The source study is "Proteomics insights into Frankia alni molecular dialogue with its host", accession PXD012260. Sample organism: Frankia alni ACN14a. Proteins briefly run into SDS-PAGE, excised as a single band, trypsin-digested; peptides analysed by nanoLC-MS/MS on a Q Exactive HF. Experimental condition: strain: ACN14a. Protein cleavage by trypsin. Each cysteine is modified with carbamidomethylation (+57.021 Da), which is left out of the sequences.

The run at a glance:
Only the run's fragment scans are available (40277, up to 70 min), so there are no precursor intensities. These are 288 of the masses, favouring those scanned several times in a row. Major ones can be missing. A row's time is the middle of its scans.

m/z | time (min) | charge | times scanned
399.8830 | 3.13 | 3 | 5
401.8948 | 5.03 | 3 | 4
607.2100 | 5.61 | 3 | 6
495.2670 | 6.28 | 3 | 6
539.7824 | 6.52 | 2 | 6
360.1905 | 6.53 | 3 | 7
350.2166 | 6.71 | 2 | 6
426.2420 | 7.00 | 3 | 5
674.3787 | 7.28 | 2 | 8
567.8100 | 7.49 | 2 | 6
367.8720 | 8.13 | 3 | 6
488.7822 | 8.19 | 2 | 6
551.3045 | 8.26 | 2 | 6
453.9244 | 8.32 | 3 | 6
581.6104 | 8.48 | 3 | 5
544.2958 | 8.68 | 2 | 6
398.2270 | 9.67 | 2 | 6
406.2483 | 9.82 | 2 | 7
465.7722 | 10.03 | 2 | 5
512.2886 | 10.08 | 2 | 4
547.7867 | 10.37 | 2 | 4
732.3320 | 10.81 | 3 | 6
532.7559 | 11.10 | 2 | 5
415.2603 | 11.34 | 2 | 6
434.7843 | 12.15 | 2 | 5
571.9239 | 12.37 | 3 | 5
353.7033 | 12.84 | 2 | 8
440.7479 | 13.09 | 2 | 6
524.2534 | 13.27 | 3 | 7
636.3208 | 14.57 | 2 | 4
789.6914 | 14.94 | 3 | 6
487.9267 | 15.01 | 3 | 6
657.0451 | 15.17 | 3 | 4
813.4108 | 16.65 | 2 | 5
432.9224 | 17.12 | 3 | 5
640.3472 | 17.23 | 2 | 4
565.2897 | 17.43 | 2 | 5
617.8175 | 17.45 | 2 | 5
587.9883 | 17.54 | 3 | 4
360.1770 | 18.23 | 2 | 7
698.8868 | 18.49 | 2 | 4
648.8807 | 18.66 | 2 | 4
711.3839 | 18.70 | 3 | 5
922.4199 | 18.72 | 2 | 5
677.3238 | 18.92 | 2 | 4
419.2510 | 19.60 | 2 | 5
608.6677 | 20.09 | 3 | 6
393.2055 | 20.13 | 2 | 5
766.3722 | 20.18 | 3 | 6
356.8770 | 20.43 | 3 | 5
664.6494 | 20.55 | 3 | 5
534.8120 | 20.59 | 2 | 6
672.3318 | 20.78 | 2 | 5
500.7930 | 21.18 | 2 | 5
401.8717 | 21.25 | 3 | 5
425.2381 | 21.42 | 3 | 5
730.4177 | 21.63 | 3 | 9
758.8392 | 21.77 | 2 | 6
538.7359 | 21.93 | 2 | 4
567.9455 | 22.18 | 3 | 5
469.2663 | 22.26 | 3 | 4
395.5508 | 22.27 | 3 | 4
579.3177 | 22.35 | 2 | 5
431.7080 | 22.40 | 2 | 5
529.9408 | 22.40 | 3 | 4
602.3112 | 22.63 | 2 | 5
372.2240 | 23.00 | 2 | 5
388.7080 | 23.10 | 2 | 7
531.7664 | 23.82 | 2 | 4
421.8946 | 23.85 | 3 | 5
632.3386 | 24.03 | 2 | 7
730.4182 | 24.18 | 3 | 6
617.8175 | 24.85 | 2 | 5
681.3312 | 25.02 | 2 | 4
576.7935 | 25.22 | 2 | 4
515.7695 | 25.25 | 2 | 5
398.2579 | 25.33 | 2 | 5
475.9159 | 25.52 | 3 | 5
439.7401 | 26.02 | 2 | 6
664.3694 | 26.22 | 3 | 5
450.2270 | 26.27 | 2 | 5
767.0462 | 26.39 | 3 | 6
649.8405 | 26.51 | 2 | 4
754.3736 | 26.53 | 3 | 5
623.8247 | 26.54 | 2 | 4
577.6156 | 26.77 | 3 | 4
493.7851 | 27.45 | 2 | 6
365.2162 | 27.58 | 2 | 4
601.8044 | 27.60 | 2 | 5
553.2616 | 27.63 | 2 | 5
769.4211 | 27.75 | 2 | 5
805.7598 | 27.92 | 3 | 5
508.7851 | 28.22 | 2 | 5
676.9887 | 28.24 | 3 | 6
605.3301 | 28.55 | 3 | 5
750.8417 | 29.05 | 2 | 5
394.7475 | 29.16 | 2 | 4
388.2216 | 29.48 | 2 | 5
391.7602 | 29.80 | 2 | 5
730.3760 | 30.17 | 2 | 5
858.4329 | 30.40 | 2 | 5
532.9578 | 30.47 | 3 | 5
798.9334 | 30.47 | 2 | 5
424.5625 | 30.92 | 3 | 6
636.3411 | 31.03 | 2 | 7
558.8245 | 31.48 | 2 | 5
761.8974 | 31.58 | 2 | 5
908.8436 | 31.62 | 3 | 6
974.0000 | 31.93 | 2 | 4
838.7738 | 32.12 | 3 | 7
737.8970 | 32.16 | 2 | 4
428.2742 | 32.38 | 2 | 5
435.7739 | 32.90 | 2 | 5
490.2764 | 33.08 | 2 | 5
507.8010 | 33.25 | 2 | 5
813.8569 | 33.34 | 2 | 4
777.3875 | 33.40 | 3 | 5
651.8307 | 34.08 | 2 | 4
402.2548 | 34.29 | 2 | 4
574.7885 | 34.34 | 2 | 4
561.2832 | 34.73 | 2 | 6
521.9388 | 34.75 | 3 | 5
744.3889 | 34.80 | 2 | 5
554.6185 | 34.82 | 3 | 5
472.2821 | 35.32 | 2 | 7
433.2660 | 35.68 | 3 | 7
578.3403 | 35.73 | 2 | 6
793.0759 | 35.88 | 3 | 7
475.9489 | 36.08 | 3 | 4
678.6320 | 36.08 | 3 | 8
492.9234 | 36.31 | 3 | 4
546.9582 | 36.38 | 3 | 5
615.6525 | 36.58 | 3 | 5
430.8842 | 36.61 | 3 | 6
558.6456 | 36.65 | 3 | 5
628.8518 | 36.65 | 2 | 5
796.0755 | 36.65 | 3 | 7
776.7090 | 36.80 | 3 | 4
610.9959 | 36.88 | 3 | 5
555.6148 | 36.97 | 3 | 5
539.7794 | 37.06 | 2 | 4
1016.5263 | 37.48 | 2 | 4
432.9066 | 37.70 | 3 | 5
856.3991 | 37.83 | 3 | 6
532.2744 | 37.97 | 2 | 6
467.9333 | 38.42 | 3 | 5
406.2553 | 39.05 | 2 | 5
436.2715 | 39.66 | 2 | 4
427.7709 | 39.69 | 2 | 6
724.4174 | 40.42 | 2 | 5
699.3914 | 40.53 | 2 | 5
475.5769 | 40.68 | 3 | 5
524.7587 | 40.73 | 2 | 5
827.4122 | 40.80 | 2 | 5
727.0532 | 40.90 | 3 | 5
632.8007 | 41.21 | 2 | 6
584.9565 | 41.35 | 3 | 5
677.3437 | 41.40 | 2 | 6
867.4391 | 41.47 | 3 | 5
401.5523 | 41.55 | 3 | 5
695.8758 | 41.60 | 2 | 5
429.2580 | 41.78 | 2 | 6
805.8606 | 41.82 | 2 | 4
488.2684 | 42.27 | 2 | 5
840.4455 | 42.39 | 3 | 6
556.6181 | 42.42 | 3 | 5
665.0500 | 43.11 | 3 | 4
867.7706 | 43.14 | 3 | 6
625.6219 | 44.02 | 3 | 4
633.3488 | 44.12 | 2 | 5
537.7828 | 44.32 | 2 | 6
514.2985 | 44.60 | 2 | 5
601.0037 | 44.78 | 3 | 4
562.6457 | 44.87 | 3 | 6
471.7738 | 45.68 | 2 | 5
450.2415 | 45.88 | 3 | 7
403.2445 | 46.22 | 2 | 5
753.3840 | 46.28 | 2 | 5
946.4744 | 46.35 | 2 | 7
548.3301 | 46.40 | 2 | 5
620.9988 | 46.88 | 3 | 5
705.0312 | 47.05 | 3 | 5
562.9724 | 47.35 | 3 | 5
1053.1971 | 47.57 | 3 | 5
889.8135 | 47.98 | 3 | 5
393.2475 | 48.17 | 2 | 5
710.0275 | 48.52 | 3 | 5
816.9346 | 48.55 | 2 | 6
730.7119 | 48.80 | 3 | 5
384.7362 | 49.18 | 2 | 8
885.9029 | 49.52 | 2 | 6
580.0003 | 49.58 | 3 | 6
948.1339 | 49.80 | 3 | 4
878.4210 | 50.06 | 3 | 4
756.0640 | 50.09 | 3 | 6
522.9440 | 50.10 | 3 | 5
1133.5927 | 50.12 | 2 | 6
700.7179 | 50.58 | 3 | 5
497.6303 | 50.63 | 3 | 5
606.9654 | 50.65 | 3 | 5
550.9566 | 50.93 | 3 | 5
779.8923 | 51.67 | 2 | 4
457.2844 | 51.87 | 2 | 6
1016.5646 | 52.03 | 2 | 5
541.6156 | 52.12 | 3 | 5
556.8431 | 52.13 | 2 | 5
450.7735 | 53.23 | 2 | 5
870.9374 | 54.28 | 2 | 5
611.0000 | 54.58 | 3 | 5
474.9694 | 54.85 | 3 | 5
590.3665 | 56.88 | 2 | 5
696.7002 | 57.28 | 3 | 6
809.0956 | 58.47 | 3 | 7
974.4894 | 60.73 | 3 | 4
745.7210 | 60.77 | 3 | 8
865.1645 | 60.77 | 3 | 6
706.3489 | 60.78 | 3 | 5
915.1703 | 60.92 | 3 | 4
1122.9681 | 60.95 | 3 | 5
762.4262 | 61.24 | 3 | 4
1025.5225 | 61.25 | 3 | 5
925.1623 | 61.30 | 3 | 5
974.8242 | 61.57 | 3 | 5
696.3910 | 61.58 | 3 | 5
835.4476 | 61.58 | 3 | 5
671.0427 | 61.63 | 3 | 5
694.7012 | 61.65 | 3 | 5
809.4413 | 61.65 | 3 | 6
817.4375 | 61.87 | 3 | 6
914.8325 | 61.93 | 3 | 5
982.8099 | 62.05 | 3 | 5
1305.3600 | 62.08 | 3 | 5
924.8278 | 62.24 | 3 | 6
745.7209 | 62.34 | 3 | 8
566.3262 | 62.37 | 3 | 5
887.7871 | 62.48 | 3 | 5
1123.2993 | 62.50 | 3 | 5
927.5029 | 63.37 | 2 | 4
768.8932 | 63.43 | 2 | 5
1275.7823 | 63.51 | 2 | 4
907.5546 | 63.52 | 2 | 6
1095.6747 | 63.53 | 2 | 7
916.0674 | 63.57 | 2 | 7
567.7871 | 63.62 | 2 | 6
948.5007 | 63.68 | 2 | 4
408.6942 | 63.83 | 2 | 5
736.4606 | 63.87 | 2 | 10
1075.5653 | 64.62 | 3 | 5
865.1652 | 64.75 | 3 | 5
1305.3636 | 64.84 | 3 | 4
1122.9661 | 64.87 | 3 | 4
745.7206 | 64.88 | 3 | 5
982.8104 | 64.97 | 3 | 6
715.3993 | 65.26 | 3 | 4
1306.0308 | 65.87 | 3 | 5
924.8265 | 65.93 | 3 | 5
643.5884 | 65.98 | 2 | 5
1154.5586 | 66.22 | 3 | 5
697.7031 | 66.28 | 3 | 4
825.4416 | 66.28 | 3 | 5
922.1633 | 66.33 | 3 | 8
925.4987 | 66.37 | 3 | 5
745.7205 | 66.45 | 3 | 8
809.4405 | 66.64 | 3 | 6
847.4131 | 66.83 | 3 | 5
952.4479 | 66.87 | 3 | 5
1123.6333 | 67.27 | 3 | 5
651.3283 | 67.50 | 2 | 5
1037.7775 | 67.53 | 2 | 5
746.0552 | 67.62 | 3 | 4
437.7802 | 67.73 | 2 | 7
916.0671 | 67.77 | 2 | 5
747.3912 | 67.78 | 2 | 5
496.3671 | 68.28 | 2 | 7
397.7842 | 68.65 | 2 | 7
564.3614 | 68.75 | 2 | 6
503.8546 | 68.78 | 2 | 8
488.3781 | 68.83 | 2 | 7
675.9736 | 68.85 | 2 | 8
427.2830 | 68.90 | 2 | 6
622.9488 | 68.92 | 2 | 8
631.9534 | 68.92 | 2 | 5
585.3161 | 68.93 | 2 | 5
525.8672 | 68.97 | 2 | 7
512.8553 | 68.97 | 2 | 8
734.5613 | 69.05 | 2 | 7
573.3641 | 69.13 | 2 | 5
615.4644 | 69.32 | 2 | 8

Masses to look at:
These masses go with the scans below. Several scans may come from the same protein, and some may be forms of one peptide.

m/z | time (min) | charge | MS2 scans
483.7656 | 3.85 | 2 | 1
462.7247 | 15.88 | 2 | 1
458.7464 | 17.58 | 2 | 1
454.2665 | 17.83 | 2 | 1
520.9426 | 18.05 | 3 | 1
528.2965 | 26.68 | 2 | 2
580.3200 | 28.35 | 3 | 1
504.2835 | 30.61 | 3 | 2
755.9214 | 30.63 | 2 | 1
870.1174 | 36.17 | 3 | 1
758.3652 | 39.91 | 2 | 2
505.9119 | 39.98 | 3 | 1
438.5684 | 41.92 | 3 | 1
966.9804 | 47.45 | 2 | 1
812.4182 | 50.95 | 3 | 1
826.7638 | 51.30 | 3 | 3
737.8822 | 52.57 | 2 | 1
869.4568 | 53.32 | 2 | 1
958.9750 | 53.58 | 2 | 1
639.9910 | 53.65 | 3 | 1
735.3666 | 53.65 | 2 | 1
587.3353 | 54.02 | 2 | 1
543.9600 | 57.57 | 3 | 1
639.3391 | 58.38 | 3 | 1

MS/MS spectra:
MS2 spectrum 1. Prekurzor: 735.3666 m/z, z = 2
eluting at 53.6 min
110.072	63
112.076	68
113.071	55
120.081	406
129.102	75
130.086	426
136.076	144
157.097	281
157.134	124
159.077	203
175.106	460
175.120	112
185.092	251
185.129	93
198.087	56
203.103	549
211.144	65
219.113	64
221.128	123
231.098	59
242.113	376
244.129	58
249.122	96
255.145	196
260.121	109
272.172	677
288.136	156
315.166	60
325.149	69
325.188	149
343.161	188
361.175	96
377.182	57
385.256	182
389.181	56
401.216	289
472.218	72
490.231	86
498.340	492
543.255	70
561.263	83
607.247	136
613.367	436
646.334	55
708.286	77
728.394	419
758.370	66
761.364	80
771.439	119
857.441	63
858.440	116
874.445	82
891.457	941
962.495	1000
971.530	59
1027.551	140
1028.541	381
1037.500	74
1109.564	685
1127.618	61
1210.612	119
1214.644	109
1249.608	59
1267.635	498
Assigned peaks: 120.081 -> imm. F | 136.076 -> imm. Y | 159.077 -> int. TG | 175.106 -> a_2 | 175.120 -> y_1 | 185.092 -> b_2-H2O | 203.103 -> b_2 | 211.144 -> int. LP | 219.113 -> int. FA | 221.128 -> int. TF-CO | 242.113 -> b_3-H2O | 249.122 -> int. TF | 255.145 -> y_2-NH3 | 260.121 -> b_3 | 272.172 -> y_2 | 343.161 -> b_4-H2O | 361.175 -> b_4 | 377.182 -> int. GTFA | 385.256 -> y_3 | 490.231 -> b_5-H2O | 498.340 -> y_4 | 561.263 -> b_6-H2O | 613.367 -> y_5 | 728.394 -> y_6 | 891.457 -> y_7 | 962.495 -> y_8 | 1109.564 -> y_9 | 1210.612 -> y_10 | 1267.635 -> y_11
Possible peptides:
1) TTGTFAYDDLLPR [confident, 99%]

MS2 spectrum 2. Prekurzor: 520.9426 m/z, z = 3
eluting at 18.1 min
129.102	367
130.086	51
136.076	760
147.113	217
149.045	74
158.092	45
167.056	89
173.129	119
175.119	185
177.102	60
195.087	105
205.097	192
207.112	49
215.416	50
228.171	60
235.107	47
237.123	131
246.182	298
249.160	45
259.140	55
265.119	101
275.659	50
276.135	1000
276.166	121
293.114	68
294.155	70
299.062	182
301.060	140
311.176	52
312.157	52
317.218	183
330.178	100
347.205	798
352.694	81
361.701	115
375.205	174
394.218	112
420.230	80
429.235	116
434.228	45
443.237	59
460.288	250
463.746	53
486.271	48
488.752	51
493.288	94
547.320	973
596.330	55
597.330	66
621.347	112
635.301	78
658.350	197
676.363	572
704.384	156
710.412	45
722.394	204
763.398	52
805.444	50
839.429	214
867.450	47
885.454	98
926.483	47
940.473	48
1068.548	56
Assigned peaks: 136.076 -> imm. Y | 158.092 -> y_1-NH3 | 175.119 -> y_1 | 195.087 -> int. GH | 237.123 -> int. TY-CO | 259.140 -> y_2-NH3 | 265.119 -> int. TY | 275.659 -> b_6^2+ | 276.166 -> y_2 | 293.114 -> int. YE | 294.155 -> int. GHV | 311.176 -> b_7^2+ | 330.178 -> y_3-NH3 | 347.205 -> y_3 | 352.694 -> b_8-H2O^2+ | 361.701 -> b_8^2+ | 394.218 -> b_4 | 434.228 -> b_9-H2O^2+ | 443.237 -> b_9^2+ | 460.288 -> y_4 | 493.288 -> b_5 | 547.320 -> y_5 | 621.347 -> b_7 | 658.350 -> y_6-H2O | 676.363 -> y_6 | 704.384 -> b_8-H2O | 722.394 -> b_8 | 839.429 -> y_7 | 867.450 -> b_9-H2O | 885.454 -> b_9 | 940.473 -> y_8
Possible peptides:
1) AKGHVGATYESIATR [confident, 98%]

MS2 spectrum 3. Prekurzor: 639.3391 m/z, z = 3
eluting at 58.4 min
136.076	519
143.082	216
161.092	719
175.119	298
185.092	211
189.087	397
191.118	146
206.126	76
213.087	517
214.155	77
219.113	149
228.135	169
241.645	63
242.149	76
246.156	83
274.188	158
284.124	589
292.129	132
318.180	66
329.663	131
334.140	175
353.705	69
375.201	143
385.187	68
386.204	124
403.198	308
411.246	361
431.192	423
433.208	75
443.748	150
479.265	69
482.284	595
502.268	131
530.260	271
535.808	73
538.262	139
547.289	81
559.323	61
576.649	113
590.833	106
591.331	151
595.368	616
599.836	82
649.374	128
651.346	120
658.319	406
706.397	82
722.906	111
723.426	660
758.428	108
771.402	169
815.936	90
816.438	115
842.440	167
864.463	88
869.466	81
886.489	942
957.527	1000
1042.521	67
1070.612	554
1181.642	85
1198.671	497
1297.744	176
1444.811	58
Assigned peaks: 136.076 -> imm. Y | 161.092 -> a_2 | 175.119 -> y_1 | 185.092 -> int. SP | 189.087 -> b_2 | 206.126 -> y_3^2+ | 213.087 -> int. PD | 214.155 -> int. QL-CO | 228.135 -> int. VQ | 241.645 -> y_4^2+ | 242.149 -> int. QL | 274.188 -> y_2 | 284.124 -> int. PDA | 292.129 -> int. YQ | 318.180 -> int. AFV | 334.140 -> int. DAF | 353.705 -> y_6-NH3^2+ | 411.246 -> y_3 | 431.192 -> int. PDAF | 433.208 -> int. DAFV | 443.748 -> y_7^2+ | 479.265 -> y_8^2+ | 482.284 -> y_4 | 530.260 -> int. PDAFV | 535.808 -> y_9^2+ | 576.649 -> y_15^3+ | 591.331 -> y_10-NH3^2+ | 595.368 -> y_5 | 599.836 -> y_10^2+ | 649.374 -> y_11^2+ | 658.319 -> int. PDAFVQ | 706.397 -> y_6-NH3 | 722.906 -> y_12^2+ | 723.426 -> y_6 | 758.428 -> y_13^2+ | 815.936 -> y_14^2+ | 816.438 -> y_14^2+ iso1 | 864.463 -> y_15^2+ | 869.466 -> y_7-NH3 | 886.489 -> y_7 | 957.527 -> y_8 | 1070.612 -> y_9 | 1181.642 -> y_10-NH3 | 1198.671 -> y_10 | 1297.744 -> y_11 | 1444.811 -> y_12
Possible peptides:
1) TSPDAFVQLAYQLAHVR [confident, 99%]
Probable co-eluting peptide: AFELDKAVYEVLYEAR [z=3] - 219.113 -> b_2 | 246.156 -> y_2 | 375.201 -> y_3 | 538.262 -> y_4 | 651.346 -> y_5 | 1042.521 -> y_8

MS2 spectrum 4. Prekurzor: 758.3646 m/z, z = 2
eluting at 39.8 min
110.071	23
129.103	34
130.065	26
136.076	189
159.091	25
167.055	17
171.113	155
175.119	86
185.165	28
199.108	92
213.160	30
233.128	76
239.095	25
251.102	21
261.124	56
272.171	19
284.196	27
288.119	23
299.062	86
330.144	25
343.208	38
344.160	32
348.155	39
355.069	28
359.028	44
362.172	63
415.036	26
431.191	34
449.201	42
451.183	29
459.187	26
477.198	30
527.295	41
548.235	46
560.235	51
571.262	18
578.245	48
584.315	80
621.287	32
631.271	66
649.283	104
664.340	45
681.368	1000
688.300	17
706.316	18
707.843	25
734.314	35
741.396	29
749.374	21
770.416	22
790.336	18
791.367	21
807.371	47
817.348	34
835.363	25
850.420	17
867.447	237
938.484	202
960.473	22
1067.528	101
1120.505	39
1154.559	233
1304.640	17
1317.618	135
Assigned peaks: 136.076 -> imm. Y | 159.091 -> imm. W | 171.113 -> a_2 | 175.119 -> y_1 | 199.108 -> b_2 | 233.128 -> int. PY-CO | 251.102 -> int. YS | 261.124 -> int. PY | 288.119 -> int. SEA | 330.144 -> int. PYS-H2O | 343.208 -> y_3 | 344.160 -> b_3-H2O | 348.155 -> int. PYS | 362.172 -> b_3 | 431.191 -> b_4-H2O | 449.201 -> b_4 | 451.183 -> int. YSEA | 477.198 -> int. PYSE | 527.295 -> y_5 | 548.235 -> int. PYSEA | 560.235 -> b_5-H2O | 578.245 -> b_5 | 584.315 -> y_6 | 621.287 -> a_6 | 631.271 -> b_6-H2O | 649.283 -> b_6 | 664.340 -> y_7-NH3 | 681.368 -> y_7 | 707.843 -> y_13^2+ | 734.314 -> int. PYSEAW | 807.371 -> a_7 | 817.348 -> b_7-H2O | 835.363 -> b_7 | 850.420 -> y_8-NH3 | 867.447 -> y_8 | 938.484 -> y_9 | 1067.528 -> y_10 | 1154.559 -> y_11 | 1317.618 -> y_12
Possible peptides:
1) TPYSEAWPGPSPAR [confident, 99%]

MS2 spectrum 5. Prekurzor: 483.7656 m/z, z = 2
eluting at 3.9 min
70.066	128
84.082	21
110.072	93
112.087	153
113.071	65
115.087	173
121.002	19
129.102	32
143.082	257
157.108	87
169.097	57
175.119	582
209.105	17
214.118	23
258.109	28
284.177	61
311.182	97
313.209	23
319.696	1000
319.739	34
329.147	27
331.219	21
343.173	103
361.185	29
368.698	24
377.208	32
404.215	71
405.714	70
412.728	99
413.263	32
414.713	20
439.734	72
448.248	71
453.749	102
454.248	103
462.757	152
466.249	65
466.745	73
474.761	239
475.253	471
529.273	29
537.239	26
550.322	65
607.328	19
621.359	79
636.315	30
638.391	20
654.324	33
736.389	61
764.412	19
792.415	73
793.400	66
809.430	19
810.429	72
Assigned peaks: 110.072 -> imm. H | 112.087 -> imm. R-NH3 | 115.087 -> a_2 | 143.082 -> b_2 | 157.108 -> y_1-H2O | 175.119 -> y_1 | 209.105 -> int. AH | 214.118 -> b_3 | 258.109 -> int. AAD | 284.177 -> y_4^2+ | 311.182 -> y_5-NH3^2+ | 313.209 -> y_2-H2O | 319.696 -> y_5^2+ | 329.147 -> b_4 | 331.219 -> y_2 | 368.698 -> y_6-NH3^2+ | 377.208 -> y_6^2+ | 404.215 -> y_7-NH3^2+ | 412.728 -> y_7^2+ | 413.263 -> y_3-NH3 | 439.734 -> y_8-NH3^2+ | 448.248 -> y_8^2+ | 474.761 -> precursor-H2O^2+ | 475.253 -> precursor-NH3^2+ | 537.239 -> b_6 | 550.322 -> y_4-NH3 | 621.359 -> y_5-NH3 | 636.315 -> b_7 | 638.391 -> y_5 | 736.389 -> y_6-NH3 | 764.412 -> a_8 | 792.415 -> b_8
Possible peptides:
1) AAADAHVRR [confident, 99%]

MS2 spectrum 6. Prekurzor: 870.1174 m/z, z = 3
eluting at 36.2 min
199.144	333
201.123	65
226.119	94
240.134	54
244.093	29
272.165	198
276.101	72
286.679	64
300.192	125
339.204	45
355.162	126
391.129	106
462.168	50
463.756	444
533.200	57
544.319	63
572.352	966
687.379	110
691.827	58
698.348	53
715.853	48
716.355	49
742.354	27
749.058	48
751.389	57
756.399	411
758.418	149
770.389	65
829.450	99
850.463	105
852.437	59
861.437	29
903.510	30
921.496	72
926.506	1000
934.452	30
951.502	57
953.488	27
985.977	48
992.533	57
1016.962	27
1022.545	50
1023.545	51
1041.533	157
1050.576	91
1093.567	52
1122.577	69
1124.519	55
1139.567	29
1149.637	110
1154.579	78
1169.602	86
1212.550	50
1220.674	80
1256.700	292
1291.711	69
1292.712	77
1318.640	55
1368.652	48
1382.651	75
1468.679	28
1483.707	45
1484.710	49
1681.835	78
Assigned peaks: 199.144 -> b_2 | 201.123 -> int. VT | 226.119 -> int. PQ | 240.134 -> int. PAA | 244.093 -> int. QD | 276.101 -> int. M(ox)Q | 286.679 -> y_5^2+ | 300.192 -> b_3 | 339.204 -> int. PQI | 355.162 -> int. DPAA | 391.129 -> int. M(ox)QD | 462.168 -> int. AM(ox)QD | 463.756 -> y_9^2+ | 572.352 -> y_5 | 687.379 -> y_6 | 751.389 -> int. PQIHQF | 758.418 -> y_7 | 770.389 -> y_15-H2O^2+ | 829.450 -> y_8 | 903.510 -> b_8 | 926.506 -> y_9 | 1041.533 -> y_10 | 1050.576 -> b_9 | 1122.577 -> y_21-CH4SO^2+ | 1149.637 -> b_10 | 1154.579 -> y_21^2+ | 1169.602 -> y_11 | 1220.674 -> b_11 | 1291.711 -> b_12 | 1292.712 -> b_12 iso1 | 1681.835 -> b_15
Possible peptides:
1) VVTPQIHQFVAAM(ox)QDPAADPATKR via the M+1 peak [confident, 99%]

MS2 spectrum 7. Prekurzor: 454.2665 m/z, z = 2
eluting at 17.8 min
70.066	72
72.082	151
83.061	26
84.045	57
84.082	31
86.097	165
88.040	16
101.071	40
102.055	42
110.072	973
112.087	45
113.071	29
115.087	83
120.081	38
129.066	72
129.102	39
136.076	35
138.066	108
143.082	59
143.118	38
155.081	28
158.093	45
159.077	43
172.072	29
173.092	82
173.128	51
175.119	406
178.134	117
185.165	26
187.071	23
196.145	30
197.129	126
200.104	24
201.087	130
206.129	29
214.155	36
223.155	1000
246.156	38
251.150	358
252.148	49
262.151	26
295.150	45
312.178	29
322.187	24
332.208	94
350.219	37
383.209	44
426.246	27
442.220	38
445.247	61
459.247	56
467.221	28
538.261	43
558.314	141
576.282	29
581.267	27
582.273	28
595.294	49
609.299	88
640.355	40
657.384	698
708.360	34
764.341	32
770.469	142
Assigned peaks: 72.082 -> imm. V | 86.097 -> imm. L/I | 110.072 -> imm. H | 112.087 -> imm. R-NH3 | 120.081 -> imm. F | 158.093 -> y_1-NH3 | 175.119 -> y_1 | 223.155 -> a_2 | 251.150 -> b_2 | 295.150 -> y_2-NH3 | 312.178 -> y_2 | 332.208 -> b_3-H2O | 350.219 -> b_3 | 442.220 -> y_3-NH3 | 459.247 -> y_3 | 558.314 -> y_4 | 640.355 -> y_5-NH3 | 657.384 -> y_5 | 770.469 -> y_6
Possible peptides:
1) HIVVFHR [confident, 99%]

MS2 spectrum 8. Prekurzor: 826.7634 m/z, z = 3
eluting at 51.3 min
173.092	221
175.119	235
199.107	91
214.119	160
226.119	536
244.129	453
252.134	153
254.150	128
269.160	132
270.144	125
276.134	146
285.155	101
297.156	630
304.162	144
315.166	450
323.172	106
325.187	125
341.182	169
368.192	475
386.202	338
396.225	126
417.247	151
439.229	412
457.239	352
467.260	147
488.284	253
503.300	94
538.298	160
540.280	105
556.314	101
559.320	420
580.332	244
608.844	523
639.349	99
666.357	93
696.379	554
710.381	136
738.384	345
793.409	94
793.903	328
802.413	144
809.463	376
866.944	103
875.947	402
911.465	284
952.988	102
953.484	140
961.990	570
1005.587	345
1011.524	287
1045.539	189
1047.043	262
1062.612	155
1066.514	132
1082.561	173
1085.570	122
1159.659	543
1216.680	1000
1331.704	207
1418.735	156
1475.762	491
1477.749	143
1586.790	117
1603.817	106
Assigned peaks: 173.092 -> int. AT | 175.119 -> y_1 | 214.119 -> int. AAA | 226.119 -> b_3-H2O | 244.129 -> b_3 | 252.134 -> int. PGP | 254.150 -> int. GPV | 276.134 -> int. FQ | 297.156 -> b_4-H2O | 304.162 -> y_2 | 315.166 -> b_4 | 368.192 -> b_5-H2O | 386.202 -> b_5 | 396.225 -> y_7-H2O^2+ | 417.247 -> y_3 | 439.229 -> b_6-H2O | 457.239 -> b_6 | 488.284 -> y_4 | 503.300 -> y_9^2+ | 538.298 -> b_7-H2O | 556.314 -> b_7 | 559.320 -> y_5 | 580.332 -> y_11^2+ | 608.844 -> y_12^2+ | 639.349 -> b_8-H2O | 666.357 -> y_13^2+ | 696.379 -> y_6 | 710.381 -> b_9-H2O | 738.384 -> y_15^2+ | 793.409 -> y_16-H2O^2+ | 793.903 -> y_16-NH3^2+ | 802.413 -> y_16^2+ | 809.463 -> y_7 | 866.944 -> y_17-H2O^2+ | 875.947 -> y_17^2+ | 911.465 -> y_18^2+ | 952.988 -> y_19-H2O^2+ | 953.484 -> y_19-NH3^2+ | 961.990 -> y_19^2+ | 1005.587 -> y_9 | 1011.524 -> y_20^2+ | 1047.043 -> y_21^2+ | 1062.612 -> y_10 | 1082.561 -> y_22^2+ | 1159.659 -> y_11 | 1216.680 -> y_12 | 1331.704 -> y_13 | 1418.735 -> y_14 | 1475.762 -> y_15 | 1586.790 -> y_16-NH3 | 1603.817 -> y_16
Possible peptides:
1) AATAAAVTAFQGSDGPGPVLHAALER [confident, 99%]

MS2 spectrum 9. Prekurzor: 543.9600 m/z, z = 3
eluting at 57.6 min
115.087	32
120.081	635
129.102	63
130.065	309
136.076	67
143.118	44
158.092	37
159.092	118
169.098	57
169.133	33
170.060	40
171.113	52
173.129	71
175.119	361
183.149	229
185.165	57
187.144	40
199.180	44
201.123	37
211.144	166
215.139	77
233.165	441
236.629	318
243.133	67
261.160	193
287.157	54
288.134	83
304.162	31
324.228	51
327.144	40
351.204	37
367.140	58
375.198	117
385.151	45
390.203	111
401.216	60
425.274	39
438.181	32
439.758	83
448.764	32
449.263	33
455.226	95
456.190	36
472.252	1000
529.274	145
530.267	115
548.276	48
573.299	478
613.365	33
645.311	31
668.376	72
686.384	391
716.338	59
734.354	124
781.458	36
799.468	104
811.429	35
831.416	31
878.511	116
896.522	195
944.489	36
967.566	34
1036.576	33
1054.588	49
Assigned peaks: 120.081 -> imm. F | 158.092 -> y_1-NH3 | 159.092 -> imm. W | 169.098 -> int. AP | 175.119 -> y_1 | 183.149 -> int. PL-CO | 187.144 -> int. LT-CO | 211.144 -> int. PL | 215.139 -> int. LT | 233.165 -> a_2 | 236.629 -> y_4^2+ | 243.133 -> int. LE | 261.160 -> b_2 | 287.157 -> y_5^2+ | 304.162 -> y_2 | 324.228 -> int. PLL | 375.198 -> y_3 | 390.203 -> b_3 | 425.274 -> int. PLLT | 439.758 -> y_8-H2O^2+ | 448.764 -> y_8^2+ | 449.263 -> y_8^2+ iso1 | 455.226 -> y_4-NH3 | 472.252 -> y_4 | 573.299 -> y_5 | 668.376 -> y_6-H2O | 686.384 -> y_6 | 716.338 -> b_6-H2O | 734.354 -> b_6 | 781.458 -> y_7-H2O | 799.468 -> y_7 | 878.511 -> y_8-H2O | 896.522 -> y_8 | 944.489 -> b_8 | 967.566 -> y_9 | 1036.576 -> y_10-H2O | 1054.588 -> y_10
Possible peptides:
1) FLEWSAPLLTPAER [confident, 99%]

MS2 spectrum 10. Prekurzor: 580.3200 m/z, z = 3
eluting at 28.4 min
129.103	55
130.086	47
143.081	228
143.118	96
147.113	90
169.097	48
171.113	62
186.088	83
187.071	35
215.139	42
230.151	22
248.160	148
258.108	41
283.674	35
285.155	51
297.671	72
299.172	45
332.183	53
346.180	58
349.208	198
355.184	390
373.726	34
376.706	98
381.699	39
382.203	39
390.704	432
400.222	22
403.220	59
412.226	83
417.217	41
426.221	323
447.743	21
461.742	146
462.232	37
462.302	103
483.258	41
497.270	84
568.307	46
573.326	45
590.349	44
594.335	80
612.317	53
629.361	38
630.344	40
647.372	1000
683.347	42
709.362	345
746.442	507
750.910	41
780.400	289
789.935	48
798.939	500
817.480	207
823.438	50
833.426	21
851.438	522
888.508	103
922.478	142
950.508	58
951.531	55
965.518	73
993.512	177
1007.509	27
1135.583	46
Assigned peaks: 129.103 -> y_1-H2O | 130.086 -> y_1-NH3 | 143.081 -> b_2 | 143.118 -> int. AV-CO | 147.113 -> y_1 | 169.097 -> int. AP | 171.113 -> int. AV | 186.088 -> int. GQ | 187.071 -> int. AD | 215.139 -> int. LT | 230.151 -> y_2-H2O | 248.160 -> y_2 | 258.108 -> int. ADA | 285.155 -> int. VGQ | 299.172 -> int. GQL | 332.183 -> y_3-NH3 | 349.208 -> y_3 | 373.726 -> y_7^2+ | 400.222 -> int. GQLT | 417.217 -> b_9-H2O^2+ | 426.221 -> b_9^2+ | 461.742 -> b_10^2+ | 573.326 -> y_5-NH3 | 590.349 -> y_5 | 594.335 -> int. PTRAPA | 629.361 -> y_6-H2O | 630.344 -> y_6-NH3 | 647.372 -> y_6 | 746.442 -> y_7 | 789.935 -> y_16-H2O^2+ | 798.939 -> y_16^2+ | 817.480 -> y_8 | 823.438 -> a_9 | 833.426 -> b_9-H2O | 851.438 -> b_9 | 888.508 -> y_9 | 922.478 -> b_10 | 965.518 -> a_11 | 993.512 -> b_11
Possible peptides:
1) AAPTRAPADAAVGQLTTK [probable, 85%]
2) AAPTRAPDAAAVGQLTTK [unlikely, 15%]

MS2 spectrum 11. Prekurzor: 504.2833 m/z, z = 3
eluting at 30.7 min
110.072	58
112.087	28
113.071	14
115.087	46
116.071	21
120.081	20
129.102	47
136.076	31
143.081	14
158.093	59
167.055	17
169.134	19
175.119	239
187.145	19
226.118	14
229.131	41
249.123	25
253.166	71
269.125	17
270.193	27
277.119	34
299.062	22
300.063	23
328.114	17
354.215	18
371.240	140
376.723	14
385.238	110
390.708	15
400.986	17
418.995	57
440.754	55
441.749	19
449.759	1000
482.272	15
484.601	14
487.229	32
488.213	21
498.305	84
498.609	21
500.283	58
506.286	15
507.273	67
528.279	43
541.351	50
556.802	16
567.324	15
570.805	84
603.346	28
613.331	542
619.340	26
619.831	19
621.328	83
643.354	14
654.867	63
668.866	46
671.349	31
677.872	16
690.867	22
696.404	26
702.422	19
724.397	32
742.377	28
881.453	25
Assigned peaks: 112.087 -> imm. R-NH3 | 158.093 -> y_1-NH3 | 175.119 -> y_1 | 253.166 -> b_2-NH3 | 270.193 -> b_2 | 354.215 -> y_3-NH3 | 371.240 -> y_3 | 376.723 -> y_6-NH3^2+ | 385.238 -> y_6^2+ | 440.754 -> y_7-H2O^2+ | 449.759 -> y_7^2+ | 482.272 -> y_4-H2O | 498.305 -> b_4 | 498.609 -> precursor-NH3^3+ | 500.283 -> y_4 | 506.286 -> b_8^2+ | 507.273 -> y_8^2+ | 528.279 -> int. ERIE | 570.805 -> b_9^2+ | 613.331 -> b_5 | 621.328 -> y_10^2+ | 668.866 -> b_11^2+ | 690.867 -> y_11-NH3^2+ | 742.377 -> b_6 | 881.453 -> b_7-NH3
Possible peptides:
1) LRLDDERIEPVR [confident, 99%]

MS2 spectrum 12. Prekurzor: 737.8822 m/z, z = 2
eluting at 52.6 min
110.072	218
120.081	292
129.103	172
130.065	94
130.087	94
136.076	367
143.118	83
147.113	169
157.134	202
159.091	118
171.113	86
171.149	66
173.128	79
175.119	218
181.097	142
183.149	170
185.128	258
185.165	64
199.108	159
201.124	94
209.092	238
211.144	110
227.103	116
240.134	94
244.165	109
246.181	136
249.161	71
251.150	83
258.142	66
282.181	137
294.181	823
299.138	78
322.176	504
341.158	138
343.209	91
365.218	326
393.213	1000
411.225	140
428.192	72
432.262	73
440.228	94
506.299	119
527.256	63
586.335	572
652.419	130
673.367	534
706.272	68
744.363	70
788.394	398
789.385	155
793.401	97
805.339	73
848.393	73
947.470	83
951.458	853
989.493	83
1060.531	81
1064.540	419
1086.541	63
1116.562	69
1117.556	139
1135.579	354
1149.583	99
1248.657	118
Assigned peaks: 129.103 -> y_1-H2O | 130.087 -> y_1-NH3 | 136.076 -> imm. Y | 147.113 -> y_1 | 157.134 -> int. IA-CO | 159.091 -> imm. W | 183.149 -> int. PI-CO | 185.128 -> int. IA | 199.108 -> a_2 | 209.092 -> b_2-H2O | 211.144 -> int. PI | 227.103 -> b_2 | 246.181 -> y_2 | 282.181 -> int. PIA | 322.176 -> b_3-H2O | 393.213 -> b_4-H2O | 411.225 -> b_4 | 428.192 -> int. SPGW | 432.262 -> y_3 | 440.228 -> int. PGWV | 506.299 -> b_5-H2O | 586.335 -> y_5 | 673.367 -> y_6 | 788.394 -> y_7 | 951.458 -> y_8 | 1064.540 -> y_9 | 1135.579 -> y_10 | 1248.657 -> y_11
Possible peptides:
1) EPIALYDSPGWVK [confident, 99%]

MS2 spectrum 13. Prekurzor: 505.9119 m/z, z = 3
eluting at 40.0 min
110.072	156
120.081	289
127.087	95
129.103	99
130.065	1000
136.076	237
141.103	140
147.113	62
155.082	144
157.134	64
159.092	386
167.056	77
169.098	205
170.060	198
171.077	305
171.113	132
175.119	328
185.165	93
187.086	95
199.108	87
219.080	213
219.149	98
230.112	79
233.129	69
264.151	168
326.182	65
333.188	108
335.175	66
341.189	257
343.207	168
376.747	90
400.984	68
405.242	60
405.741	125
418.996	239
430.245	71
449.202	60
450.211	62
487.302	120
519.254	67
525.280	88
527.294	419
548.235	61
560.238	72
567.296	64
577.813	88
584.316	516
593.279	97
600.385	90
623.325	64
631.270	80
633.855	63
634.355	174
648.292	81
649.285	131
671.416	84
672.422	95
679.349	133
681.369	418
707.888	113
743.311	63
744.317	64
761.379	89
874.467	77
Same neutral mass as scan 4, in a different charge state and at about the same time. Recurring here: scan 4's b_2, b_4, b_6, y_1, y_3, y_5, y_6 and y_7.
Assigned peaks: 136.076 -> imm. Y | 159.092 -> imm. W | 171.113 -> a_2 | 175.119 -> y_1 | 199.108 -> b_2 | 264.151 -> y_5^2+ | 326.182 -> y_3-NH3 | 341.189 -> y_7^2+ | 343.207 -> y_3 | 430.245 -> y_4 | 449.202 -> b_4 | 527.294 -> y_5 | 548.235 -> int. PYSEA | 560.238 -> b_5-H2O | 567.296 -> y_6-NH3 | 584.316 -> y_6 | 631.270 -> b_6-H2O | 649.285 -> b_6 | 681.369 -> y_7
Possible peptides:
1) TPYSEAWPGPSPAR [confident, 99%]

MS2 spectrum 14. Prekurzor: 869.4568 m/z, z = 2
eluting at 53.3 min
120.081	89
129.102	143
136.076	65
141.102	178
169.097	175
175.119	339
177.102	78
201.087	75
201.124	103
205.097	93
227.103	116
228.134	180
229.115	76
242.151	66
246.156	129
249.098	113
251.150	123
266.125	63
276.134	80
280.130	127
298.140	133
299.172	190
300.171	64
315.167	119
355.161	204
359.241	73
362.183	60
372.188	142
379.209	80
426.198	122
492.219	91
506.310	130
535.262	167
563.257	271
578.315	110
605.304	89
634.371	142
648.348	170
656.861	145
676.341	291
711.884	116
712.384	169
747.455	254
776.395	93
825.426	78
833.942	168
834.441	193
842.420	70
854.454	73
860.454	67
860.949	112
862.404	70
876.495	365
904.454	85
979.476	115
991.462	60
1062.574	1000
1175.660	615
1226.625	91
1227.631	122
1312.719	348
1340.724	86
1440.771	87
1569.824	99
Assigned peaks: 120.081 -> imm. F | 141.102 -> a_2 | 169.097 -> b_2 | 175.119 -> y_1 | 227.103 -> int. PE | 242.151 -> int. LQ | 246.156 -> y_2 | 251.150 -> int. HL | 266.125 -> int. QH | 276.134 -> int. QF | 280.130 -> b_3-H2O | 298.140 -> b_3 | 300.171 -> int. LW | 355.161 -> int. PEQ | 359.241 -> y_3 | 379.209 -> int. QHL | 426.198 -> b_4 | 492.219 -> int. PEQH | 506.310 -> y_4 | 535.262 -> a_5 | 563.257 -> b_5 | 605.304 -> int. PEQHL | 634.371 -> y_5 | 648.348 -> y_10-NH3^2+ | 656.861 -> y_10^2+ | 676.341 -> b_6 | 711.884 -> y_11-H2O^2+ | 712.384 -> y_11-NH3^2+ | 747.455 -> y_6 | 825.426 -> y_13-NH3^2+ | 833.942 -> y_13^2+ | 834.441 -> y_13^2+ iso1 | 860.454 -> precursor-H2O^2+ | 860.949 -> precursor-NH3^2+ | 876.495 -> y_7 | 991.462 -> b_8 | 1062.574 -> y_8 | 1175.660 -> y_9 | 1312.719 -> y_10 | 1440.771 -> y_11 | 1569.824 -> y_12
Possible peptides:
1) APEQHLWELQFIAR [confident, 99%]

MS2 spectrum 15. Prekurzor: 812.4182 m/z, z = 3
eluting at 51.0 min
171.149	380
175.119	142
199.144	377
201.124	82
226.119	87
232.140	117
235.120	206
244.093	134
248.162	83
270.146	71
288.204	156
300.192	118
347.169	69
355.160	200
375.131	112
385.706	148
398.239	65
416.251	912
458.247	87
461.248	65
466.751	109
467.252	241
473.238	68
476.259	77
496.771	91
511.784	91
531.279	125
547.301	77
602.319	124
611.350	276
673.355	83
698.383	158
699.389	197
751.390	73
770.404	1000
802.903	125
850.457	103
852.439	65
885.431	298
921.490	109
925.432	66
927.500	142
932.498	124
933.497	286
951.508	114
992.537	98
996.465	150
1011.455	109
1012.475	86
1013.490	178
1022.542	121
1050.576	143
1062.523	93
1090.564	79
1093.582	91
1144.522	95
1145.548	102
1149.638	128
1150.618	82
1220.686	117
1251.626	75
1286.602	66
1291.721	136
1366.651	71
Assigned peaks: 171.149 -> a_2 | 199.144 -> b_2 | 201.124 -> int. VT | 226.119 -> int. PQ | 244.093 -> int. QD | 248.162 -> y_2 | 270.146 -> int. PAT | 300.192 -> b_3 | 355.160 -> int. DPAA | 375.131 -> int. MQD | 385.706 -> y_8^2+ | 398.239 -> y_4-H2O | 416.251 -> y_4 | 476.259 -> int. PQIH | 531.279 -> y_5 | 602.319 -> y_6 | 673.355 -> y_7 | 751.390 -> int. PQIHQF | 770.404 -> y_8 | 885.431 -> y_9 | 996.465 -> y_10-NH3 | 1013.490 -> y_10 | 1050.576 -> b_9 | 1144.522 -> y_11 | 1149.638 -> b_10 | 1220.686 -> b_11 | 1286.602 -> y_13 | 1291.721 -> b_12
Possible peptides:
1) VVTPQIHQFVAAMQDPAADPATK [confident, 99%]

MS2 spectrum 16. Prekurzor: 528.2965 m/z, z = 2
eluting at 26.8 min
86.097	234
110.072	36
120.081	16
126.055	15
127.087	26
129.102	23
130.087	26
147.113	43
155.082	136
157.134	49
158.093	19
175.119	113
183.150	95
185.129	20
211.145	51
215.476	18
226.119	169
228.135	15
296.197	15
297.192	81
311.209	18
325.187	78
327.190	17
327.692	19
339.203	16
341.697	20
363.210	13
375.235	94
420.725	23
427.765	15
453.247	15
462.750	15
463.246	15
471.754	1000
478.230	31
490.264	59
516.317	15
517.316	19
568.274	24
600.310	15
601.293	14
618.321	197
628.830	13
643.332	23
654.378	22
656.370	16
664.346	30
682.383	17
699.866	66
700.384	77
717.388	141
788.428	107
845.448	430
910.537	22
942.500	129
Assigned peaks: 86.097 -> imm. L/I | 127.087 -> int. PG-CO | 155.082 -> int. PG | 158.093 -> y_1-NH3 | 175.119 -> y_1 | 183.150 -> a_2 | 211.145 -> b_2 | 226.119 -> int. PGA | 228.135 -> int. VQ | 311.209 -> a_4 | 325.187 -> int. PGAV | 339.203 -> b_4 | 375.235 -> y_3 | 453.247 -> int. PGAVQ | 462.750 -> y_9-H2O^2+ | 463.246 -> y_9-NH3^2+ | 471.754 -> y_9^2+ | 490.264 -> y_4 | 568.274 -> int. PGAVQD | 600.310 -> y_5-H2O | 601.293 -> y_5-NH3 | 618.321 -> y_5 | 717.388 -> y_6 | 788.428 -> y_7 | 845.448 -> y_8 | 942.500 -> y_9
Possible peptides:
1) IPGAVQDTVR [confident, 99%]

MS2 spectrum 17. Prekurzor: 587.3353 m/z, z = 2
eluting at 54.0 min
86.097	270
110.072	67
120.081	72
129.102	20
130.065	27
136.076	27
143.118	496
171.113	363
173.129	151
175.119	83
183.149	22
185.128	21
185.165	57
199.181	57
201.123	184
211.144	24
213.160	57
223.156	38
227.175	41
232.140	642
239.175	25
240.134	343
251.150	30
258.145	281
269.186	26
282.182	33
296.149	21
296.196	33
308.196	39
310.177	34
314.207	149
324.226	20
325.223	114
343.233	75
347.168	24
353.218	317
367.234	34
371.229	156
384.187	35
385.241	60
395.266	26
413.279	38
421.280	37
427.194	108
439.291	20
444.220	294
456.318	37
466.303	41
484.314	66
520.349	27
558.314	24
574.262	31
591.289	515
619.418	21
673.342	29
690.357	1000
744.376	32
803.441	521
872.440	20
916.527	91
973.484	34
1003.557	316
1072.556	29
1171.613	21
Assigned peaks: 86.097 -> imm. L/I | 120.081 -> imm. F | 143.118 -> a_2 | 171.113 -> b_2 | 173.129 -> int. SL-CO | 175.119 -> y_1 | 185.165 -> int. IV-CO | 199.181 -> int. LI-CO | 201.123 -> int. SL | 213.160 -> int. IV | 227.175 -> int. LI | 232.140 -> y_2 | 240.134 -> b_3-H2O | 258.145 -> b_3 | 296.149 -> y_5^2+ | 296.196 -> int. SLI-H2O | 314.207 -> int. SLI | 343.233 -> a_4 | 347.168 -> y_3 | 353.218 -> b_4-H2O | 371.229 -> b_4 | 413.279 -> int. VSLI | 427.194 -> y_4-NH3 | 444.220 -> y_4 | 456.318 -> a_5 | 466.303 -> b_5-H2O | 484.314 -> b_5 | 574.262 -> y_5-NH3 | 591.289 -> y_5 | 690.357 -> y_6 | 803.441 -> y_7 | 916.527 -> y_8 | 1003.557 -> y_9
Possible peptides:
1) AVSLIVFPDGR [confident, 99%]
Probable co-eluting peptide: LGPPLIVVTQADFHVR [z=3] - 558.314 -> y_4 | 673.342 -> y_5 | 744.376 -> y_6 | 872.440 -> y_7 | 973.484 -> y_8 | 1072.556 -> y_9

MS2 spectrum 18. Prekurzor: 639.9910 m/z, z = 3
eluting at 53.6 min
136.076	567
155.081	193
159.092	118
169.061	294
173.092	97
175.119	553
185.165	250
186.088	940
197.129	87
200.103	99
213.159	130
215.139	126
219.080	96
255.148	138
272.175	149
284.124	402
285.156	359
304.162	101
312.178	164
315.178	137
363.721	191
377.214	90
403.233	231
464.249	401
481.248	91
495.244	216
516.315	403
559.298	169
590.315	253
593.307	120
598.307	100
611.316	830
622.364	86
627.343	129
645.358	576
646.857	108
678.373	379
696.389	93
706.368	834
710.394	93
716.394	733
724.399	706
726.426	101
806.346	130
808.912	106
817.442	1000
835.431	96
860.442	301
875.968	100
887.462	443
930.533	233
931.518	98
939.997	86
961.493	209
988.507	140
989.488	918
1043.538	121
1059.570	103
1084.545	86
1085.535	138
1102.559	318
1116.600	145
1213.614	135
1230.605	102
Assigned peaks: 136.076 -> imm. Y | 169.061 -> b_2-NH3 | 175.119 -> y_1 | 186.088 -> b_2 | 285.156 -> b_3 | 377.214 -> y_3 | 464.249 -> y_4 | 593.307 -> y_5-H2O | 598.307 -> b_6-H2O | 611.316 -> y_5 | 724.399 -> y_6 | 887.462 -> y_7 | 988.507 -> y_8 | 1084.545 -> y_9-H2O | 1085.535 -> y_9-NH3 | 1102.559 -> y_9 | 1230.605 -> y_10
Possible peptides:
1) GQVLSMAQNTYLFSTTR via the M+1 peak [confident, 99%]

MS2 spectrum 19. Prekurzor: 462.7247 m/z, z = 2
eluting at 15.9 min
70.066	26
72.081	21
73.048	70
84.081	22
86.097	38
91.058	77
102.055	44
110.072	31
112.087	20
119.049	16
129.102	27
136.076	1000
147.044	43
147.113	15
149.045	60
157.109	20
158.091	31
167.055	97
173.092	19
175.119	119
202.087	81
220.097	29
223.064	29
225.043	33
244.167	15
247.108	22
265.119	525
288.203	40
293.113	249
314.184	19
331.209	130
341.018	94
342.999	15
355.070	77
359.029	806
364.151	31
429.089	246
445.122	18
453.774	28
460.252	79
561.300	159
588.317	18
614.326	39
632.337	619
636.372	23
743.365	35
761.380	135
Assigned peaks: 72.081 -> imm. V | 102.055 -> imm. E | 112.087 -> imm. R-NH3 | 136.076 -> imm. Y | 157.109 -> y_1-H2O | 158.091 -> y_1-NH3 | 173.092 -> int. AT | 175.119 -> y_1 | 265.119 -> a_2 | 293.113 -> b_2 | 314.184 -> y_3-NH3 | 331.209 -> y_3 | 364.151 -> b_3 | 460.252 -> y_4 | 561.300 -> y_5 | 614.326 -> y_6-H2O | 632.337 -> y_6 | 743.365 -> y_7-H2O | 761.380 -> y_7
Possible peptides:
1) YEATEGVR [confident, 99%]

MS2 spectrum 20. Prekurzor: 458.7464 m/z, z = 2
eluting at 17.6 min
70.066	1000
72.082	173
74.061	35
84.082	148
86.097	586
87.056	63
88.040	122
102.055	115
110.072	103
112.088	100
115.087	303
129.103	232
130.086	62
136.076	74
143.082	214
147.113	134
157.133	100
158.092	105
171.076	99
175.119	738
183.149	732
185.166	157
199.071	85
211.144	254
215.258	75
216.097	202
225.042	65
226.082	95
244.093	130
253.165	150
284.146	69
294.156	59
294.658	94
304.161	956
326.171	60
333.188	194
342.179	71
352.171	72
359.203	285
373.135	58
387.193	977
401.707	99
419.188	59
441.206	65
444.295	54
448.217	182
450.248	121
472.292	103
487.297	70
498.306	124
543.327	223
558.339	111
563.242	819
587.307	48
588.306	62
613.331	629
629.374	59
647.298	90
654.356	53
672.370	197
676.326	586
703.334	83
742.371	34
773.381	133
Against scan 11, this peptide measures about 594.35 Da lighter. The peaks in common include that scan's b_4, b_5, b_6 and y_1.
Assigned peaks: 86.097 -> imm. L/I | 88.040 -> imm. D | 102.055 -> imm. E | 112.088 -> imm. R-NH3 | 158.092 -> y_1-NH3 | 175.119 -> y_1 | 253.165 -> b_2-NH3 | 304.161 -> y_2 | 419.188 -> y_3 | 498.306 -> b_4 | 613.331 -> b_5 | 647.298 -> y_5 | 742.371 -> b_6
Possible peptides:
1) LRLDDER [probable, 95%]
Probable co-eluting peptide: AAPLDDASR [z=2] - 143.082 -> b_2 | 333.188 -> y_3 | 448.217 -> y_4 | 563.242 -> y_5 | 676.326 -> y_6 | 773.381 -> y_7

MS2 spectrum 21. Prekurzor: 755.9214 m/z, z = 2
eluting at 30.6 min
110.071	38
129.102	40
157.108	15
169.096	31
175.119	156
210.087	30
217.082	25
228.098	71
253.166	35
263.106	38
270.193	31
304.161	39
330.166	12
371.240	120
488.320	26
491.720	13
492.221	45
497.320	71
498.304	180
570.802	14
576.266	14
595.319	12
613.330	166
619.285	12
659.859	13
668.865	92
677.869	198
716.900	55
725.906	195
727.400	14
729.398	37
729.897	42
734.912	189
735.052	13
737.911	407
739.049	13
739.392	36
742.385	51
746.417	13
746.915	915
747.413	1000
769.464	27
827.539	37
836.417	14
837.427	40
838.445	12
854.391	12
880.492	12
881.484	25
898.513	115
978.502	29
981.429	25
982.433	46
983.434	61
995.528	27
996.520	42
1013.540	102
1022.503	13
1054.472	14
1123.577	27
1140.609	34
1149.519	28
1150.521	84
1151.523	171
The same neutral mass as scan 11, in a different charge state and at about the same time. The peaks in common include that scan's b_2, b_4, b_5, b_9^2+, b_11^2+, y_1 and y_3.
Assigned peaks: 157.108 -> y_1-H2O | 175.119 -> y_1 | 253.166 -> b_2-NH3 | 270.193 -> b_2 | 371.240 -> y_3 | 498.304 -> b_4 | 570.802 -> b_9^2+ | 595.319 -> b_5-H2O | 613.330 -> b_5 | 659.859 -> b_11-H2O^2+ | 668.865 -> b_11^2+ | 746.915 -> precursor-H2O^2+ | 747.413 -> precursor-NH3^2+ | 769.464 -> y_6 | 880.492 -> y_7-H2O | 881.484 -> y_7-NH3 | 898.513 -> y_7 | 995.528 -> y_8-H2O | 996.520 -> y_8-NH3 | 1013.540 -> y_8 | 1123.577 -> b_9-NH3 | 1140.609 -> b_9
Possible peptides:
1) LRLDDERIEPVR [confident, 99%]

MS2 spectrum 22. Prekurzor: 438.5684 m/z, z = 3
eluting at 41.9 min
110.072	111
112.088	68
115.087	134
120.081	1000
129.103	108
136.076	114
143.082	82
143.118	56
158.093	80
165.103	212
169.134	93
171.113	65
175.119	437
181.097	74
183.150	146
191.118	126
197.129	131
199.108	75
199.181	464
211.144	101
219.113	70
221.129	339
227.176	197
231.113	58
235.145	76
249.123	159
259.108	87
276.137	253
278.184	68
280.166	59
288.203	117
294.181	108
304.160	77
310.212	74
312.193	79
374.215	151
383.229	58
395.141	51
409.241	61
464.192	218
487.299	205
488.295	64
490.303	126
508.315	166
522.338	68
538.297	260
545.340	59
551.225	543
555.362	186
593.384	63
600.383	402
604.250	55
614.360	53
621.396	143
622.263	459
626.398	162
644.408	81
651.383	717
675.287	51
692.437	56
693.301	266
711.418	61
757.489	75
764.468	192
Assigned peaks: 112.088 -> imm. R-NH3 | 158.093 -> y_1-NH3 | 169.134 -> a_2 | 175.119 -> y_1 | 197.129 -> b_2 | 294.181 -> int. LPT-H2O | 304.160 -> y_2 | 310.212 -> b_3 | 312.193 -> int. LPT | 383.229 -> int. PTLA | 464.192 -> y_3 | 490.303 -> b_5-H2O | 508.315 -> b_5 | 551.225 -> y_4 | 604.250 -> y_5-H2O | 621.396 -> b_6 | 622.263 -> y_5 | 675.287 -> y_6-H2O | 692.437 -> b_7 | 693.301 -> y_6
Possible peptides:
1) VPLPTLAASCER [confident, 99%]

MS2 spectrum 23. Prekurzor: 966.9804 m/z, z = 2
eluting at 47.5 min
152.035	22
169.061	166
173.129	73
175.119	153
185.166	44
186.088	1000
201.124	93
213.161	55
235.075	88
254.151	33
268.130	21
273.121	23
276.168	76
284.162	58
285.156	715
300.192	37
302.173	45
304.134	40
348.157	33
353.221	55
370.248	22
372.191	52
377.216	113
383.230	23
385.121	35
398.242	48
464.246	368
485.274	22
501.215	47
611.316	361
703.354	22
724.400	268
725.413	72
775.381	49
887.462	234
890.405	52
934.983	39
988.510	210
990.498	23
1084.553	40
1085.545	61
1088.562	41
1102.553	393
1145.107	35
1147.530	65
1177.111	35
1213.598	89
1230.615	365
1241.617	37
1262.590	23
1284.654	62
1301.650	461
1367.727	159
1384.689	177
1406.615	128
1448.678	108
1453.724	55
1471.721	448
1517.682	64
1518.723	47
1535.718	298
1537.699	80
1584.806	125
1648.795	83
Assigned peaks: 169.061 -> b_2-NH3 | 173.129 -> int. LS-CO | 175.119 -> y_1 | 185.166 -> int. VL-CO | 186.088 -> b_2 | 201.124 -> int. LS | 213.161 -> int. VL | 235.075 -> int. SM(ox) | 268.130 -> b_3-NH3 | 276.168 -> y_2 | 285.156 -> b_3 | 300.192 -> int. VLS | 348.157 -> int. LSM(ox) | 370.248 -> a_4 | 377.216 -> y_3 | 398.242 -> b_4 | 464.246 -> y_4 | 485.274 -> b_5 | 611.316 -> y_5 | 724.400 -> y_6 | 887.462 -> y_7 | 934.983 -> precursor-CH4SO^2+ | 988.510 -> y_8 | 1084.553 -> y_9-H2O | 1102.553 -> y_9 | 1230.615 -> y_10 | 1301.650 -> y_11 | 1384.689 -> y_12-CH4SO | 1448.678 -> y_12 | 1471.721 -> y_13-CH4SO | 1535.718 -> y_13 | 1584.806 -> y_14-CH4SO | 1648.795 -> y_14
Possible peptides:
1) GQVLSM(ox)AQNTYLFSTTR [confident, 99%]

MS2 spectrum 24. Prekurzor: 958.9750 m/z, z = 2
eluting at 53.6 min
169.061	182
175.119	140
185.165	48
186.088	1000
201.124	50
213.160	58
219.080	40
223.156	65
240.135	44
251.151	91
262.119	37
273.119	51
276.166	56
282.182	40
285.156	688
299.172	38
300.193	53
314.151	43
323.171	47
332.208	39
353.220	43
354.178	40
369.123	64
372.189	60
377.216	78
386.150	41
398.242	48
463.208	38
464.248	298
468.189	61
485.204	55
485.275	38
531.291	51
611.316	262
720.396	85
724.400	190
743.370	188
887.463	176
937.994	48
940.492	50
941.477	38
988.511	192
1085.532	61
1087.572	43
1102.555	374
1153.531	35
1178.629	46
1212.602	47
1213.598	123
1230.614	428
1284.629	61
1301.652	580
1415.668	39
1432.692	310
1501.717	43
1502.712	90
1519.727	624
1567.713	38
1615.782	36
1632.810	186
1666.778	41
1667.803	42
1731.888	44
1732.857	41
Compared with scan 23, the neutral mass is about 16.01 Da lighter. Recurring here: that scan's y_4, y_5, y_6, y_7, y_8, y_9, y_10 and y_11. Shifted by that mass: scan 23's y_12 to 1432.692, y_13 to 1519.727, y_14 to 1632.810.
Assigned peaks: 169.061 -> b_2-NH3 | 175.119 -> y_1 | 185.165 -> int. VL-CO | 186.088 -> b_2 | 201.124 -> int. LS | 213.160 -> int. VL | 219.080 -> int. SM | 276.166 -> y_2 | 282.182 -> int. VLS-H2O | 285.156 -> b_3 | 300.193 -> int. VLS | 377.216 -> y_3 | 398.242 -> b_4 | 464.248 -> y_4 | 485.275 -> b_5 | 611.316 -> y_5 | 724.400 -> y_6 | 887.463 -> y_7 | 988.511 -> y_8 | 1085.532 -> y_9-NH3 | 1102.555 -> y_9 | 1212.602 -> y_10-H2O | 1213.598 -> y_10-NH3 | 1230.614 -> y_10 | 1284.629 -> y_11-NH3 | 1301.652 -> y_11 | 1415.668 -> y_12-NH3 | 1432.692 -> y_12 | 1501.717 -> y_13-H2O | 1519.727 -> y_13 | 1615.782 -> y_14-NH3 | 1632.810 -> y_14 | 1731.888 -> y_15
Possible peptides:
1) GQVLSMAQNTYLFSTTR [probable, 90%]

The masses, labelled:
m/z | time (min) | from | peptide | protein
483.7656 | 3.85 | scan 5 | AAADAHVRR | Carnitine O-acetyltransferase (Q0RPS4)
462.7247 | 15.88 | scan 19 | YEATEGVR | Carnitine O-acetyltransferase (Q0RPS4)
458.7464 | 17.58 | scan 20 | LRLDDER | Carnitine O-acetyltransferase (Q0RPS4)
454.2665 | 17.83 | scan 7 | HIVVFHR | Carnitine O-acetyltransferase (Q0RPS4)
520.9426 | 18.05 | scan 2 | AKGHVGATYESIATR | Carnitine O-acetyltransferase (Q0RPS4)
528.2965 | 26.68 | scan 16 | IPGAVQDTVR | Carnitine O-acetyltransferase (Q0RPS4)
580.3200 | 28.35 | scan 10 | AAPTRAPADAAVGQLTTK | Carnitine O-acetyltransferase (Q0RPS4)
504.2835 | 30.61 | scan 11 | LRLDDERIEPVR | Carnitine O-acetyltransferase (Q0RPS4)
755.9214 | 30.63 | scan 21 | LRLDDERIEPVR | Carnitine O-acetyltransferase (Q0RPS4)
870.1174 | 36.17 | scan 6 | VVTPQIHQFVAAM(ox)QDPAADPATKR via the M+1 peak | Carnitine O-acetyltransferase (Q0RPS4)
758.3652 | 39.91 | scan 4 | TPYSEAWPGPSPAR | Carnitine O-acetyltransferase (Q0RPS4)
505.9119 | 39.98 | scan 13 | TPYSEAWPGPSPAR | Carnitine O-acetyltransferase (Q0RPS4)
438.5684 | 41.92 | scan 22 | VPLPTLAASCER | Carnitine O-acetyltransferase (Q0RPS4)
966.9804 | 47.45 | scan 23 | GQVLSM(ox)AQNTYLFSTTR | Carnitine O-acetyltransferase (Q0RPS4)
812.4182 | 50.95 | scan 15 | VVTPQIHQFVAAMQDPAADPATK | Carnitine O-acetyltransferase (Q0RPS4)
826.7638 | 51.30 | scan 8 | AATAAAVTAFQGSDGPGPVLHAALER | Carnitine O-acetyltransferase (Q0RPS4)
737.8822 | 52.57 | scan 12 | EPIALYDSPGWVK | Carnitine O-acetyltransferase (Q0RPS4)
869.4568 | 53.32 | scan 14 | APEQHLWELQFIAR | Carnitine O-acetyltransferase (Q0RPS4)
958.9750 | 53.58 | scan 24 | GQVLSMAQNTYLFSTTR | Carnitine O-acetyltransferase (Q0RPS4)
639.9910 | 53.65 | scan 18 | GQVLSMAQNTYLFSTTR via the M+1 peak | Carnitine O-acetyltransferase (Q0RPS4)
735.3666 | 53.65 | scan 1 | TTGTFAYDDLLPR | Carnitine O-acetyltransferase (Q0RPS4)
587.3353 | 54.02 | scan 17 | AVSLIVFPDGR | Carnitine O-acetyltransferase (Q0RPS4)
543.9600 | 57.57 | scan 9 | FLEWSAPLLTPAER | Carnitine O-acetyltransferase (Q0RPS4)
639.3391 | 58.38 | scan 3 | TSPDAFVQLAYQLAHVR | Carnitine O-acetyltransferase (Q0RPS4)

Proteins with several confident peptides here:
- Scans 1, 2, 3, 4, 5, 6, 7, 8, 9, 10, 11, 12, 13, 14, 15, 16, 17, 18, 19, 20, 21, 22, 23 and 24: 20 peptides of Carnitine O-acetyltransferase (FRAAL1805, Q0RPS4). These scans cover residues 10-82, 139-150, 153-200, 231-248, 311-321, 414-445, 457-480, 485-493, 502-515 and 525-537 of its 616 residues.